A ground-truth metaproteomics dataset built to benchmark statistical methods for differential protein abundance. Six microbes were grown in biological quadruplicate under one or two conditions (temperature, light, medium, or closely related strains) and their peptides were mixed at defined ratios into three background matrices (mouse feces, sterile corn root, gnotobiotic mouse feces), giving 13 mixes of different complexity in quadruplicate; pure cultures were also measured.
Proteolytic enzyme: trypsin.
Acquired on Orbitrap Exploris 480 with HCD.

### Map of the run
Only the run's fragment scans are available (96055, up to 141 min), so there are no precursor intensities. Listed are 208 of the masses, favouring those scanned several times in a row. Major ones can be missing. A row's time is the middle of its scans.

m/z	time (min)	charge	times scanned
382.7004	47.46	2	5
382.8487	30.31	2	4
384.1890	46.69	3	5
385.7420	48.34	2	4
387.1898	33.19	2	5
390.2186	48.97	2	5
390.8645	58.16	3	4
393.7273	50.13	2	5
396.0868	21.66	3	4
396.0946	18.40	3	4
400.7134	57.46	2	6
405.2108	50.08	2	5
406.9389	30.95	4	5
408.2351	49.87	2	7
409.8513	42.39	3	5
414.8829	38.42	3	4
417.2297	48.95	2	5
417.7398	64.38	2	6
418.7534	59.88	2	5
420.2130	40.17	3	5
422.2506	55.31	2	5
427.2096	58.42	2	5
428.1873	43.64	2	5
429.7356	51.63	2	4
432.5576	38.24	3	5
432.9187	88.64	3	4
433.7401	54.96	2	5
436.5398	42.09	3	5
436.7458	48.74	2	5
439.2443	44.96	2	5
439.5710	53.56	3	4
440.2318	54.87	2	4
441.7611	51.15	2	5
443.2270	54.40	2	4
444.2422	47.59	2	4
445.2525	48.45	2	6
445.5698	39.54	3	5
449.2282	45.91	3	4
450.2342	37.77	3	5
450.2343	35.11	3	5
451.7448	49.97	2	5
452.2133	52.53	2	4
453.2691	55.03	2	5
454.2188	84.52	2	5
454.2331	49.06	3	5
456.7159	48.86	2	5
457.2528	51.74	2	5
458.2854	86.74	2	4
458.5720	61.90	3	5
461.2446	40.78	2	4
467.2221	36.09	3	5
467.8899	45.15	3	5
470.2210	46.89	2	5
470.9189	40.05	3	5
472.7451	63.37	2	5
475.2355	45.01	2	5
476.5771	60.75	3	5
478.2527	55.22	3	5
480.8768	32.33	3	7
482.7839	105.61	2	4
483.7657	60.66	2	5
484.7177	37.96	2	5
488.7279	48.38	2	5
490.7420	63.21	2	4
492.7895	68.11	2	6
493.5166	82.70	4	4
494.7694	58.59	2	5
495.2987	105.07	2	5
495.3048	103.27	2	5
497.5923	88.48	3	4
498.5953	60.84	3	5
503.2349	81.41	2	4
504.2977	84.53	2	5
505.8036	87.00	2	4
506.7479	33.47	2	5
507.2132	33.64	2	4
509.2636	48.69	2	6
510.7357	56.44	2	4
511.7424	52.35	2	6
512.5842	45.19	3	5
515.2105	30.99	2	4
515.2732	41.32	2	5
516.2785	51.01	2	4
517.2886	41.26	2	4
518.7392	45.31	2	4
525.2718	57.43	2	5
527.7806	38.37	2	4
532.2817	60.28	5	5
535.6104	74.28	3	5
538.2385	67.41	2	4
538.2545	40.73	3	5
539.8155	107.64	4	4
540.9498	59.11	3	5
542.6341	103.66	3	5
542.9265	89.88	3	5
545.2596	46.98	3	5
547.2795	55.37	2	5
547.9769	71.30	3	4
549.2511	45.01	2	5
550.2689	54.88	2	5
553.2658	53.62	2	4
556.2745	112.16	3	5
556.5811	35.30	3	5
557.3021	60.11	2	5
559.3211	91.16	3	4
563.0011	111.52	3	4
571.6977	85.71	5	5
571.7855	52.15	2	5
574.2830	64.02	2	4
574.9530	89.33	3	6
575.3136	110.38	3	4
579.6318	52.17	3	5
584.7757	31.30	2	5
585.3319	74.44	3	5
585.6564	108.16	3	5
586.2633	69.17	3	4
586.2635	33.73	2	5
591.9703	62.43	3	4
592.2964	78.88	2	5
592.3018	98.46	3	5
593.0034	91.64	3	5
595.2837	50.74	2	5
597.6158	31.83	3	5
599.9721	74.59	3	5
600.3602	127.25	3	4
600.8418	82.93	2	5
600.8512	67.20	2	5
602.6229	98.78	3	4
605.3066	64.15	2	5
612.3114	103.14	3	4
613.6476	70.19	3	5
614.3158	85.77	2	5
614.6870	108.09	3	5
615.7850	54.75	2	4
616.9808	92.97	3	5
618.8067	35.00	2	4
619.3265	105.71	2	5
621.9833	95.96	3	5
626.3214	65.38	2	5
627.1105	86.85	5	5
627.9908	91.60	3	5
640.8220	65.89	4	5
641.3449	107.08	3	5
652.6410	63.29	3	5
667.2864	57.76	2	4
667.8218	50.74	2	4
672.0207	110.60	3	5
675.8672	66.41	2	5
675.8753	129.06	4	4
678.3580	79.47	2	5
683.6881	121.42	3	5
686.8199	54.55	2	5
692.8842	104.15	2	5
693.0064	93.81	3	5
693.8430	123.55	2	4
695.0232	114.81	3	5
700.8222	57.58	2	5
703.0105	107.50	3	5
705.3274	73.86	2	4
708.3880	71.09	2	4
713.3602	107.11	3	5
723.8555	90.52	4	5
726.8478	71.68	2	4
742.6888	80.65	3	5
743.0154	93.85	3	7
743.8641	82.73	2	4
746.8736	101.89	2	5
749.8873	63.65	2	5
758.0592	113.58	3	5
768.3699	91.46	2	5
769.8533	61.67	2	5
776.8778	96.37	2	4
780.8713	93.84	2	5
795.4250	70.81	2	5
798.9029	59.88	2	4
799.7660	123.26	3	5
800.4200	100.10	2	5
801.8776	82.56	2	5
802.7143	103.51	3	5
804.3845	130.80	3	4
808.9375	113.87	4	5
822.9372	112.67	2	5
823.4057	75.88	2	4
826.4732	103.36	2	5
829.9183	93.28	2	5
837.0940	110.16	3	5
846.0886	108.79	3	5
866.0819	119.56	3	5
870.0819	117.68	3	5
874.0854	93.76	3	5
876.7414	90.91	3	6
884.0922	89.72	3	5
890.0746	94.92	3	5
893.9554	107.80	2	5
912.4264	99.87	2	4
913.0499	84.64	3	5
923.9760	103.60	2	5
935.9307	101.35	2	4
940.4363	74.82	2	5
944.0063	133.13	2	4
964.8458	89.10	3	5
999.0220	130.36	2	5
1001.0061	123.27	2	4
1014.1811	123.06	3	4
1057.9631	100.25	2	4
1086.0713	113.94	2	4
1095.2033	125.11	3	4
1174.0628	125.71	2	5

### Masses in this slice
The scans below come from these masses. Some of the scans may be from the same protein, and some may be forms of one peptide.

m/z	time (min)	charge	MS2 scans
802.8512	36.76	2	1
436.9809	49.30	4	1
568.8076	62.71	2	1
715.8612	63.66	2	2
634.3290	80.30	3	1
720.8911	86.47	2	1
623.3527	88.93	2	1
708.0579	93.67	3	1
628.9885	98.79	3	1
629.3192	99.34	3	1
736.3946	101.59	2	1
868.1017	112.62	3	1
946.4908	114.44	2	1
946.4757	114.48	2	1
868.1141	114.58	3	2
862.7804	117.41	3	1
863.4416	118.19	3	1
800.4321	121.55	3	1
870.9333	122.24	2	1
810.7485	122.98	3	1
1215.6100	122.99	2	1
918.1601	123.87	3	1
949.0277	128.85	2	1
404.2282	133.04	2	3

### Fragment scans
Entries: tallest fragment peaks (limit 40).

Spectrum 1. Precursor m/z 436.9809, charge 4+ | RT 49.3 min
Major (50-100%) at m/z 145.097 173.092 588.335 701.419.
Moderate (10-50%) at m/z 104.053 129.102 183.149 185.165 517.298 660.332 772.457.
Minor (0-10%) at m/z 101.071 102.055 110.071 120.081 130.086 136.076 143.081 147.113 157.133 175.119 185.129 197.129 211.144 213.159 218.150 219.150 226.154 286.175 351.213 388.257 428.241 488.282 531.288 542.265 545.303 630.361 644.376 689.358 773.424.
Top candidate: PLPKPEPGMSGQELHK [weak, 60%]
Peak assignments: 147.11 [y1], 542.27 [y10++], 211.14 [b2], 129.10 [y1-H2O], 130.09 [y1-NH3], 644.38 [b6-H2O], 183.15 [a2], 101.07 [Imm-Q], 102.06 [Imm-E], 104.05 [Imm-M], 110.07 [Imm-H]

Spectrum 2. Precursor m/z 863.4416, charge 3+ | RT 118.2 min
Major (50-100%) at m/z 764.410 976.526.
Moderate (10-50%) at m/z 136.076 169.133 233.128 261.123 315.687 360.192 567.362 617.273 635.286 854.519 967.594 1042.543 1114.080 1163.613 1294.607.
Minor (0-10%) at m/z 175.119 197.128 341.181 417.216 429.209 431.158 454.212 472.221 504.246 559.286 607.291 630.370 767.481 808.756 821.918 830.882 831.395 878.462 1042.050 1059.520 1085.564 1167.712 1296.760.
Top candidate: YPVGSMPVIDPSTGEVLVDELGRR picked at isotope +2 [strong, 90%]
Peak assignments: 175.12 [y1], 630.37 [y5], 315.69 [y5++], 764.41 [y14++], 821.92 [y15++], 878.46 [y16++], 976.53 [y18++], 1042.05 [y19++], 1085.56 [y20++], 1114.08 [y21++], 1163.61 [y22++], 261.12 [b2], 360.19 [b3], 417.22 [b4], 504.25 [b5], 635.29 [b6], 1059.52 [b10], 617.27 [b6-H2O], 233.13 [a2], 607.29 [a6], 169.13 [internal PV-CO], 197.13 [internal PV], 341.18 [internal PVGS], 472.22 [internal PVGSM], 136.08 [Imm-Y], 1042.54 [y19++ M+1]

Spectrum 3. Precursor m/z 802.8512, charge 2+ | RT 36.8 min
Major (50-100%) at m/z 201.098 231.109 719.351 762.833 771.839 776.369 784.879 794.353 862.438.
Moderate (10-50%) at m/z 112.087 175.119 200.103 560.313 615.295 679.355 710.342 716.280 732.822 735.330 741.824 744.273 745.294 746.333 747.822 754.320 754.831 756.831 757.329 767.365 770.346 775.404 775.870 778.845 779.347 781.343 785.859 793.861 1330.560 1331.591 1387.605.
Top candidate: no reliable match

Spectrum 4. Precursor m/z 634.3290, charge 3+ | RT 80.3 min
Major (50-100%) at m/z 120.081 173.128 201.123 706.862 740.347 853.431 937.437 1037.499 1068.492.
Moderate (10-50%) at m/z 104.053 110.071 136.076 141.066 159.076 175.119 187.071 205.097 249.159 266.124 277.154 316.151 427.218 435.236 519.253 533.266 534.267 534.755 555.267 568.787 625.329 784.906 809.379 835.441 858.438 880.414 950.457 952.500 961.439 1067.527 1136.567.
Top candidate: no confident match

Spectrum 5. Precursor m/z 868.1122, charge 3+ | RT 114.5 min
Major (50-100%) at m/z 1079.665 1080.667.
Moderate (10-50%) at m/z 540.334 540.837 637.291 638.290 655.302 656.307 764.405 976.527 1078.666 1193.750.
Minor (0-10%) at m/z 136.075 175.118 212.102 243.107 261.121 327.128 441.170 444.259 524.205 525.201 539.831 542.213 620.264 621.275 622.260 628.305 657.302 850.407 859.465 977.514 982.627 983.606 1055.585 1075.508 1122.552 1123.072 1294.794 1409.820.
Top candidate: YPVGSM[Oxidation]PVIDPSTGEVLVDELGRR [weak, 60%]
Peak assignments: 175.12 [y1], 764.41 [y14++], 976.53 [y18++], 261.12 [b2], 1075.51 [b10], 136.08 [Imm-Y]

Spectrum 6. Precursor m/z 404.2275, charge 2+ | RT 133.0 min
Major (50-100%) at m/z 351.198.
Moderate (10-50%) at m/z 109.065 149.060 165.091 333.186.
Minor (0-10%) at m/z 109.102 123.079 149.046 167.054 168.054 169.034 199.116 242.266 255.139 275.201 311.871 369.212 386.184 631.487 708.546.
Top candidate: no confident match

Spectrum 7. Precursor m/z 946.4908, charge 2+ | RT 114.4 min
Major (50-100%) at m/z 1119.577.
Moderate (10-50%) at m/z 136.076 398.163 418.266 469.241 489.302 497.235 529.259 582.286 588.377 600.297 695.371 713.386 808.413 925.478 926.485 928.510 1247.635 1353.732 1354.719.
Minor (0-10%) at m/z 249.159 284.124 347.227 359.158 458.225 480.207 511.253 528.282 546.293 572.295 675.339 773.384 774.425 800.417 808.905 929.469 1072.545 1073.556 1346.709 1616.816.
Top candidate: LYPADNVPFSLSAVEGGR [weak, 60%]
Peak assignments: 675.34 [y7], 1119.58 [y11], 808.41 [y16++], 773.38 [b7], 249.16 [a2], 284.12 [internal PAD], 497.24 [internal PADNV], 136.08 [Imm-Y]

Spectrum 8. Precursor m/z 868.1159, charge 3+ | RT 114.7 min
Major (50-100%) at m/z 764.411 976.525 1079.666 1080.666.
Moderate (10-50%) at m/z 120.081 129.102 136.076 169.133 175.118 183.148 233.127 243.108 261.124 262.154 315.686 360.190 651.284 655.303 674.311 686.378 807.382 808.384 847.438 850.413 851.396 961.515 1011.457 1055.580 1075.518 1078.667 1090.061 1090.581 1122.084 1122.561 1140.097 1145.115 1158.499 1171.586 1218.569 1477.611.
Top candidate: YPVGSM[Oxidation]PVIDPSTGEVLVDELGRR [strong, 90%]
Peak assignments: 175.12 [y1], 315.69 [y5++], 764.41 [y14++], 976.53 [y18++], 1122.08 [y21++], 1171.59 [y22++], 261.12 [b2], 360.19 [b3], 651.28 [b6], 1075.52 [b10], 233.13 [a2], 136.08 [Imm-Y]

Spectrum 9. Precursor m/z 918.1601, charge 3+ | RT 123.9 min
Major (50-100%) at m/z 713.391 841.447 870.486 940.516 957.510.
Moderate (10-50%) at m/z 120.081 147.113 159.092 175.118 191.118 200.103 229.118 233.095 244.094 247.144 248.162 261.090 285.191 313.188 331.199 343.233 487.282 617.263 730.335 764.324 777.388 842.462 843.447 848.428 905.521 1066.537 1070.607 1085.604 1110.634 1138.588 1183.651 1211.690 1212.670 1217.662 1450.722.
Top candidate: unknown
Several fragments fit a peptide of similar m/z: EMVEQFISPPWFPVK (2+, m/z 917.47): 147.11 [y1], 261.09 [b2], 343.23 [y3], 617.26 [b5], 764.32 [b6], 870.49 [y7], 1070.61 [y9]

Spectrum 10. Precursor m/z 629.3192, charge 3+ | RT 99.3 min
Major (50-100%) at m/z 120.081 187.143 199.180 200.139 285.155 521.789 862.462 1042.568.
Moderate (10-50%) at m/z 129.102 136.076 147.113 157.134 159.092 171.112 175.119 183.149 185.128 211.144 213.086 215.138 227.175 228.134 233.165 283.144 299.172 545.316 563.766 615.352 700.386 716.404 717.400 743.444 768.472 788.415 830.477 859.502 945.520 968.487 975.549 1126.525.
Top candidate: NIALAYLPWSHC[Carbamidomethyl]QVGR picked at isotope +1 [weak, 40%]
Peak assignments: 175.12 [y1], 1126.53 [y9], 563.77 [y9++], 228.13 [b2], 299.17 [b3], 1042.57 [b9], 200.14 [a2], 285.16 [internal QVG], 136.08 [Imm-Y], 159.09 [Imm-W]

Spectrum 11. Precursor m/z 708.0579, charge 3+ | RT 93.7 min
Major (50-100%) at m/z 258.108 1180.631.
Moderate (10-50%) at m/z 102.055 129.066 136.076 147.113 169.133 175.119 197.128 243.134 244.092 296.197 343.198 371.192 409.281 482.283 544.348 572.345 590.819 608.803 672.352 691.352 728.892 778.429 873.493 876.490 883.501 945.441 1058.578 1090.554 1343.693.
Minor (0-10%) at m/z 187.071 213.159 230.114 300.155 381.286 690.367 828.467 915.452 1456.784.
Top candidate: AGELPVVLYPAEPTRPDAVK [very strong, 99%]
Peak assignments: 147.11 [y1], 883.50 [y8], 1180.63 [y11], 590.82 [y11++], 1343.69 [y12], 672.35 [y12++], 1456.78 [y13], 728.89 [y13++], 778.43 [y14++], 876.49 [y16++], 129.07 [b2], 258.11 [b3], 371.19 [b4], 230.11 [a3], 343.20 [a4], 169.13 [internal PV-CO], 187.07 [internal GE], 197.13 [internal PV], 213.16 [internal VL], 243.13 [internal EL], 296.20 [internal PVV], 300.16 [internal GEL], 409.28 [internal LPVV], 572.35 [internal PVVLY], 102.06 [Imm-E], 136.08 [Imm-Y]

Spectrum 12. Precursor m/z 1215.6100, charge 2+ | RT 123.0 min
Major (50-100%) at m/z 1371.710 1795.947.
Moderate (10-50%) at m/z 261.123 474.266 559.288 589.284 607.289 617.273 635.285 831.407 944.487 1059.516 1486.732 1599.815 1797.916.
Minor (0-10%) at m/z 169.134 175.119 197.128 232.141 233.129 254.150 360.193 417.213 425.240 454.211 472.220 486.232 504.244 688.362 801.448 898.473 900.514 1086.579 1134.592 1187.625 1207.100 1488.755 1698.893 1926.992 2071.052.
Relative to scan 8, the neutral mass is about 172.12 Da lighter. Shared peaks include that scan's b2, b3 and y1.
Top candidate: YPVGSMPVIDPSTGEVLVDELGR [very strong, 99%]
Peak assignments: 175.12 [y1], 232.14 [y2], 474.27 [y4], 688.36 [y6], 801.45 [y7], 900.51 [y8], 1086.58 [y10], 1187.63 [y11], 1371.71 [y13], 1486.73 [y14], 1599.82 [y15], 1698.89 [y16], 1795.95 [y17], 898.47 [y17++], 1926.99 [y18], 2071.05 [y20], 261.12 [b2], 360.19 [b3], 417.21 [b4], 504.24 [b5], 635.29 [b6], 831.41 [b8], 944.49 [b9], 1059.52 [b10], 486.23 [b5-H2O], 617.27 [b6-H2O], 233.13 [a2], 607.29 [a6], 1207.10 [precursor-NH3++], 169.13 [internal PV-CO], 197.13 [internal PV], 254.15 [internal PVG], 425.24 [internal PVID], 472.22 [internal PVGSM]

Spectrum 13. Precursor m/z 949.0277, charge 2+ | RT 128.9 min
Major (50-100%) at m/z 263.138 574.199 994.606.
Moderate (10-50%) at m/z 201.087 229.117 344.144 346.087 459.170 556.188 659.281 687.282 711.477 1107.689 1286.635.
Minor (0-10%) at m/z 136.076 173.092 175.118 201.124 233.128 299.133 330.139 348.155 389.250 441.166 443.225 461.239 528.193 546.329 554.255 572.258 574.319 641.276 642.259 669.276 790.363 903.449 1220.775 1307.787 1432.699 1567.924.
Top candidate: AEEPYSLLPWPLALGLK [strong, 90%]
Peak assignments: 711.48 [y7], 994.61 [y9], 1107.69 [y10], 1220.78 [y11], 1567.92 [y14], 201.09 [b2], 790.36 [b7], 903.45 [b8], 173.09 [a2], 348.16 [internal PYS], 461.24 [internal PYSL], 574.32 [internal PYSLL], 136.08 [Imm-Y]

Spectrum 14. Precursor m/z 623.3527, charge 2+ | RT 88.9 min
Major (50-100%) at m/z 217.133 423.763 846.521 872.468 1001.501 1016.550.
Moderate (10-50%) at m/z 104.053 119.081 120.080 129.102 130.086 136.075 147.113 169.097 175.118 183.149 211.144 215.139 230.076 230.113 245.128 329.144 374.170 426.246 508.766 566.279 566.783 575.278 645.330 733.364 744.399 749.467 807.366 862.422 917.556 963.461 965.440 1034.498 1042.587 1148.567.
Top candidate: DGGVAPPILPPGR [weak, 50%]; DGGVAPPLLPPGR [weak, 50%]
These differ only by I and L, which have the same mass.
Peak assignments (first sequence): 175.12 [y1], 426.25 [y4], 749.47 [y7], 846.52 [y8], 423.76 [y8++], 917.56 [y9], 230.08 [b3], 329.14 [b4]

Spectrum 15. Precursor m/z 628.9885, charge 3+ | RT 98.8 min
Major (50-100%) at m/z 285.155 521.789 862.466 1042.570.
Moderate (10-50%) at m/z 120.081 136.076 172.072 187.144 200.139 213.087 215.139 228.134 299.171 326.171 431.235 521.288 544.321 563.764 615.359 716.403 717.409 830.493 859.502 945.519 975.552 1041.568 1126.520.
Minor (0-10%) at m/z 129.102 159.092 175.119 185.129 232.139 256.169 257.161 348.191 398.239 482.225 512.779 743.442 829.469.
Top candidate: NIALAYLPWSHC[Carbamidomethyl]QVGR [strong, 90%]
Peak assignments: 175.12 [y1], 232.14 [y2], 1126.52 [y9], 563.76 [y9++], 228.13 [b2], 299.17 [b3], 1042.57 [b9], 200.14 [a2], 285.16 [internal QVG], 348.19 [internal LAY], 136.08 [Imm-Y], 159.09 [Imm-W]
Further peaks fit a co-eluting peptide: TLPDLTALAQGR (2+, m/z 628.35): 215.14 [b2], 431.24 [y4], 544.32 [y5], 615.36 [y6], 716.40 [y7], 1041.57 [y10]

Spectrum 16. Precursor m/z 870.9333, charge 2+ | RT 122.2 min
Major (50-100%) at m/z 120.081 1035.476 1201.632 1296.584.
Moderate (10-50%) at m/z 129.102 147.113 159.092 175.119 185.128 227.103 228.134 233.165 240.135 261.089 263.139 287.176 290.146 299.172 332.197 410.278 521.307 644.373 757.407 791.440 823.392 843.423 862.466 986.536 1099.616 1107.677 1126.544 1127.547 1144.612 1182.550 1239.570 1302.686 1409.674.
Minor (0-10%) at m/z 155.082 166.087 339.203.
Top candidate: IAFLGGFPDTAVFDDR [very strong, 99%]
Peak assignments: 175.12 [y1], 290.15 [y2], 823.39 [y7], 1035.48 [y9], 1182.55 [y10], 1239.57 [y11], 1296.58 [y12], 1409.67 [y13], 185.13 [b2], 332.20 [b3], 228.13 [internal LGG], 120.08 [Imm-F]

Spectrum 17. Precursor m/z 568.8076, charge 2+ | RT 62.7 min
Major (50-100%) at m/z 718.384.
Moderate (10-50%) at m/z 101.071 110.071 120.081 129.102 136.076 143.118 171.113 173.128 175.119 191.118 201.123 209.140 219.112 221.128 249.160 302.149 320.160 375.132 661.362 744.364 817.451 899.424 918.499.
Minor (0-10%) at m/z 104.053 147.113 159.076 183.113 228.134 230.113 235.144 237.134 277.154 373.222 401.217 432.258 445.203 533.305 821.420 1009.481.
Top candidate: FATVGGATLGSR [very strong, 99%]
Peak assignments: 175.12 [y1], 432.26 [y4], 533.31 [y5], 661.36 [y7], 718.38 [y8], 817.45 [y9], 918.50 [y10], 219.11 [b2], 320.16 [b3], 302.15 [b3-H2O], 401.22 [b4-H2O], 191.12 [a2], 143.12 [internal LG-CO], 171.11 [internal LG], 173.13 [internal TV-CO], 183.11 [internal TV-H2O], 201.12 [internal TV], 230.11 [internal GAT], 120.08 [Imm-F]

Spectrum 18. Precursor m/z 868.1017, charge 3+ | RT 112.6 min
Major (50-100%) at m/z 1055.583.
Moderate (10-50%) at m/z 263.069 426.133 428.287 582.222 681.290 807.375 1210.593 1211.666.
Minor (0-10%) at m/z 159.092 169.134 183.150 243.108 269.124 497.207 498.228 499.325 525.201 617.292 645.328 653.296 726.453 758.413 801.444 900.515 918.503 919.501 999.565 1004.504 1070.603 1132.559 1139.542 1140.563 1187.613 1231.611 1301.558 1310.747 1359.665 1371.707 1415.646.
Against scan 12, the neutral mass is about 172.08 Da heavier. Recurring here: scan 12's y7, y8, y11 and y13. Shifted by that mass: scan 12's b6 to 807.38 (b7 here), b10 to 1231.61 (b11 here).
Top candidate: RYPVGSM[Oxidation]PVIDPSTGEVLVDELGR [weak, 60%]
Peak assignments: 801.44 [y7], 900.52 [y8], 1187.61 [y11], 1371.71 [y13], 807.38 [b7], 1231.61 [b11]
Further peaks fit a co-eluting peptide: DM[Oxidation]YVGVPTVIGAGGVER (2+, m/z 868.44): 263.07 [b2], 426.13 [b3], 525.20 [b4], 582.22 [b5], 645.33 [y7], 681.29 [b6], 758.41 [y8], 1055.58 [y11], 1211.67 [y13], 1310.75 [y14]

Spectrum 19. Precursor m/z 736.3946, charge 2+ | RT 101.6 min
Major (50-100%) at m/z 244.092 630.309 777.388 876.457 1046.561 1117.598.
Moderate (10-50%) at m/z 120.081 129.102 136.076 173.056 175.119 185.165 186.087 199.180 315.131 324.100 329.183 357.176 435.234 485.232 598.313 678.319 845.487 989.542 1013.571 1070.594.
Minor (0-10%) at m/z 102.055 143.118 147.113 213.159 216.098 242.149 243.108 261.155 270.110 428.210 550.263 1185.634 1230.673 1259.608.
Top candidate: LTGTAELQSYFLK picked at isotope +1 [weak, 40%]; AGITDPAIWRSQR picked at isotope +1 [very weak, 5%]
The fragments do not clearly separate these candidates.
Peak assignments (first sequence): 147.11 [y1], 129.10 [y1-H2O], 102.06 [Imm-E], 120.08 [Imm-F], 136.08 [Imm-Y]

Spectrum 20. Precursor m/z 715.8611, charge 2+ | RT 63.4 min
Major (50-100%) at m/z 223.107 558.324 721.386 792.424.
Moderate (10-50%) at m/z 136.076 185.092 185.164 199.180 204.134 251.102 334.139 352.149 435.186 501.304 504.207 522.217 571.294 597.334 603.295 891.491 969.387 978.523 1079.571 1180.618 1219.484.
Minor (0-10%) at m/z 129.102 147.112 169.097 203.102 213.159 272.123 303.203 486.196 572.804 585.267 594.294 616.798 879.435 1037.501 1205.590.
Top candidate: SYTTSVAYGPTVGK [very strong, 99%]
Peak assignments: 147.11 [y1], 204.13 [y2], 303.20 [y3], 501.30 [y5], 558.32 [y6], 721.39 [y7], 792.42 [y8], 891.49 [y9], 978.52 [y10], 1079.57 [y11], 1180.62 [y12], 251.10 [b2], 352.15 [b3], 129.10 [y1-H2O], 334.14 [b3-H2O], 435.19 [b4-H2O], 522.22 [b5-H2O], 223.11 [a2], 185.09 [internal TT-H2O], 203.10 [internal TT], 136.08 [Imm-Y]

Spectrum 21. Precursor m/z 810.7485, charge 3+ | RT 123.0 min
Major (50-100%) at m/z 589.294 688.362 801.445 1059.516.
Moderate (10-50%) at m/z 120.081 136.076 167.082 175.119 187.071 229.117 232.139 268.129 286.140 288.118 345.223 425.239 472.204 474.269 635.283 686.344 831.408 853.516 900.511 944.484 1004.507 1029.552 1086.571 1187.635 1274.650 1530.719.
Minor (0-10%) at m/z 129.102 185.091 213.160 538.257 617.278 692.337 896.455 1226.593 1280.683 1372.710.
Same neutral mass as scan 12, at another charge and at about the same time. Shared peaks include scan 12's y1, y2, y4, y6, y7, y8, y10 and y11.
Top candidate: YPVGSMPVIDPSTGEVLVDELGR [very strong, 99%]
Peak assignments: 175.12 [y1], 232.14 [y2], 345.22 [y3], 474.27 [y4], 589.29 [y5], 688.36 [y6], 801.45 [y7], 900.51 [y8], 1029.55 [y9], 1086.57 [y10], 1187.64 [y11], 1274.65 [y12], 635.28 [b6], 831.41 [b8], 944.48 [b9], 1059.52 [b10], 1530.72 [b15], 286.14 [y5-H2O++], 617.28 [b6-H2O], 167.08 [internal PS-H2O], 185.09 [internal PS], 187.07 [internal GE], 213.16 [internal VI], 229.12 [internal ID], 288.12 [internal TGE], 425.24 [internal PVID], 472.20 [internal PSTGE], 136.08 [Imm-Y]

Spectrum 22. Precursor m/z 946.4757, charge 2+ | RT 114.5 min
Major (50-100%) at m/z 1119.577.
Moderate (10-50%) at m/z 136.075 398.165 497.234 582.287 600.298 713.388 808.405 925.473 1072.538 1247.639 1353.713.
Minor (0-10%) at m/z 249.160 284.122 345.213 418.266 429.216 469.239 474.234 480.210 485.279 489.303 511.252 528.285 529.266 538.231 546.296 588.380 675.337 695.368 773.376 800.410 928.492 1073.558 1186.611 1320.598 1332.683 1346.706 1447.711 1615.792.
Top candidate: LYPADNVPFSLSAVEGGR [strong, 90%]
Peak assignments: 675.34 [y7], 1119.58 [y11], 1332.68 [y13], 1447.71 [y14], 1615.79 [y16], 808.41 [y16++], 773.38 [b7], 429.22 [y9-H2O++], 249.16 [a2], 284.12 [internal PAD], 398.17 [internal PADN], 497.23 [internal PADNV], 136.08 [Imm-Y]

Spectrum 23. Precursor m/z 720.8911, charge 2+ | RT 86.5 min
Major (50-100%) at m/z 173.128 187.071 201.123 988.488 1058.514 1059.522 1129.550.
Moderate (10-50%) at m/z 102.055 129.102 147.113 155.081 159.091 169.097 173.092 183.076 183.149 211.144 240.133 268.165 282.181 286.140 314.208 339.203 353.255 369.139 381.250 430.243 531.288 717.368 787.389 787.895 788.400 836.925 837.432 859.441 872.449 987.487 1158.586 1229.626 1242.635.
Top candidate: LPAVAEAAWTPSAR picked at isotope +1 [very strong, 99%]
Peak assignments: 430.24 [y4], 531.29 [y5], 717.37 [y6], 788.40 [y7], 859.44 [y8], 988.49 [y9], 1059.52 [y10], 1158.59 [y11], 1229.63 [y12], 211.14 [b2], 282.18 [b3], 381.25 [b4], 183.15 [a2], 353.26 [a4], 268.17 [internal PAV], 286.14 [internal TPS], 339.20 [internal PAVA], 102.06 [Imm-E], 159.09 [Imm-W]

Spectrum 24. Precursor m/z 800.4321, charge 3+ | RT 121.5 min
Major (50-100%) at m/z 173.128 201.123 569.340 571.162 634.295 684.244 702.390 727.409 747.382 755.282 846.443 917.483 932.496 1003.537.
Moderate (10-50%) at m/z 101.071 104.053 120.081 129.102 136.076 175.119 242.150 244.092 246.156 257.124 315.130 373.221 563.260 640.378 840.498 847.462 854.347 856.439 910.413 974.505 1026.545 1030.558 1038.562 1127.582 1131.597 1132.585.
Top candidate: TVGEIENILGIQQAMVSQQLAR picked at isotope +1 [strong, 90%]
Peak assignments: 175.12 [y1], 246.16 [y2], 702.39 [y6], 932.50 [y8], 1003.54 [y9], 1131.60 [y10], 201.12 [b2], 856.44 [b8], 1026.55 [b10], 173.13 [a2], 101.07 [Imm-Q], 104.05 [Imm-M]

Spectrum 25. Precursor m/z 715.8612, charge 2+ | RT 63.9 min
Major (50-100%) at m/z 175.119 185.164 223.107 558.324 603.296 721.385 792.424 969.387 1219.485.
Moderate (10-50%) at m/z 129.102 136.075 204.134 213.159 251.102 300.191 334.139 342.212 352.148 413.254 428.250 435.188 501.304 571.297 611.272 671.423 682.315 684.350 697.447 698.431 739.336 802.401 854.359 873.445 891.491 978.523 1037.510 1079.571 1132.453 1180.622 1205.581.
The same precursor as scan 20 and at about the same time. Recurring here: scan 20's y5, y6, y7, y8, y9, y10, y11 and y12.
Top candidate: SYTTSVAYGPTVGK [very strong, 99%]
Peak assignments: 204.13 [y2], 501.30 [y5], 558.32 [y6], 721.39 [y7], 792.42 [y8], 891.49 [y9], 978.52 [y10], 1079.57 [y11], 1180.62 [y12], 251.10 [b2], 352.15 [b3], 129.10 [y1-H2O], 334.14 [b3-H2O], 435.19 [b4-H2O], 223.11 [a2], 136.08 [Imm-Y]

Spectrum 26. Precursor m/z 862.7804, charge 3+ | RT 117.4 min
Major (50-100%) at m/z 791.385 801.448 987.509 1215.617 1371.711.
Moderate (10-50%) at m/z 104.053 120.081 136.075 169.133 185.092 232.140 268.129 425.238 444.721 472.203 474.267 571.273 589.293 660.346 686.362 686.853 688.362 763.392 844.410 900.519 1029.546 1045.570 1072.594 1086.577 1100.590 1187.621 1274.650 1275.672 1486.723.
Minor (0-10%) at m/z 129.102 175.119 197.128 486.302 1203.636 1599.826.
Relative to scan 21, the neutral mass is about 156.10 Da heavier. Recurring here: scan 21's y4, y5, y6, y7, y8, y10, y11 and y12. Moved by the same mass: scan 21's b6 to 791.39 (b7 here), b8 to 987.51 (b9 here), b9 to 1100.59 (b10 here), b10 to 1215.62 (b11 here).
Top candidate: RYPVGSMPVIDPSTGEVLVDELGR [very strong, 99%]
Peak assignments: 175.12 [y1], 232.14 [y2], 474.27 [y4], 589.29 [y5], 688.36 [y6], 801.45 [y7], 900.52 [y8], 1086.58 [y10], 1187.62 [y11], 1274.65 [y12], 1371.71 [y13], 686.36 [y13++], 1486.72 [y14], 1599.83 [y15], 660.35 [b6], 791.39 [b7], 444.72 [b8++], 987.51 [b9], 1100.59 [b10], 1215.62 [b11], 763.39 [a7], 1072.59 [a10], 169.13 [internal PV-CO], 185.09 [internal PS], 197.13 [internal PV], 425.24 [internal PVID], 472.20 [internal PSTGE], 571.27 [internal PSTGEV], 104.05 [Imm-M], 136.08 [Imm-Y]

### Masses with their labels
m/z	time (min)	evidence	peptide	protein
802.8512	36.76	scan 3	unknown	-
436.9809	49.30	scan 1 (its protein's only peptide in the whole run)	PLPKPEPGMSGQELHK (uncertain)	Transcriptional regulator (Q1MB03), if the peptide is right (rests on one peptide)
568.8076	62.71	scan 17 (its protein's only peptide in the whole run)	FATVGGATLGSR	mviN (rests on one peptide)
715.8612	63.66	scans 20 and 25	SYTTSVAYGPTVGK	Dehydrogenase (Q1M6F0)
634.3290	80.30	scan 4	unknown	-
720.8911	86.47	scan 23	LPAVAEAAWTPSAR picked at isotope +1	exoI
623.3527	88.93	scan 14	DGGVAPPILPPGR (I or L uncertain)	exoI
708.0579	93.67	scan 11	AGELPVVLYPAEPTRPDAVK	exoI
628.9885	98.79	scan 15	NIALAYLPWSHC[Carbamidomethyl]QVGR	Dehydrogenase (Q1M6F0)
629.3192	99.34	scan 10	NIALAYLPWSHC[Carbamidomethyl]QVGR picked at isotope +1 (only a guess)	Dehydrogenase (Q1M6F0), if the peptide is right
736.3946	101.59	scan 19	LTGTAELQSYFLK picked at isotope +1 (only a guess)	exoI, if the peptide is right
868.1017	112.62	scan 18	RYPVGSM[Oxidation]PVIDPSTGEVLVDELGR (uncertain)	Dehydrogenase (Q1M6F0), if the peptide is right
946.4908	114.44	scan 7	LYPADNVPFSLSAVEGGR (uncertain)	exoI, if the peptide is right
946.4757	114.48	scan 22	LYPADNVPFSLSAVEGGR	exoI
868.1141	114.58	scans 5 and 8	YPVGSM[Oxidation]PVIDPSTGEVLVDELGRR	Dehydrogenase (Q1M6F0)
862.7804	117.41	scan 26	RYPVGSMPVIDPSTGEVLVDELGR	Dehydrogenase (Q1M6F0)
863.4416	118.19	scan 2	YPVGSMPVIDPSTGEVLVDELGRR picked at isotope +2	Dehydrogenase (Q1M6F0)
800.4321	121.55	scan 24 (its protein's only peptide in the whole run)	TVGEIENILGIQQAMVSQQLAR picked at isotope +1	Transcriptional regulator (Q1MB03) (rests on one peptide)
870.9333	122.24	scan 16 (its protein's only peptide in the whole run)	IAFLGGFPDTAVFDDR	HTH-type transcriptional regulator (Q1MI95) (rests on one peptide)
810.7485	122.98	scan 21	YPVGSMPVIDPSTGEVLVDELGR	Dehydrogenase (Q1M6F0)
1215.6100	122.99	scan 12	YPVGSMPVIDPSTGEVLVDELGR	Dehydrogenase (Q1M6F0)
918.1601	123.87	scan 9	unknown	-
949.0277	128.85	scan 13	AEEPYSLLPWPLALGLK	exoI
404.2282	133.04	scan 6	unknown	-

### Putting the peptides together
- Scans 2, 8, 12, 15, 20, 21, 25 and 26: 5 peptides of Dehydrogenase (pRL110236, Q1M6F0, Rhizobium johnstonii). These scans cover residues 766-820 of its 853 residues. Scans 5, 10 and 18 may belong here too.
- Scans 11, 13, 14, 22 and 23: 5 peptides of beta-N-acetylhexosaminidase (exoI, Q1MBH2, Rhizobium johnstonii). These scans cover residues 124-173, 185-202 and 607-620 of its 636 residues. Scans 7 and 19 may belong here too.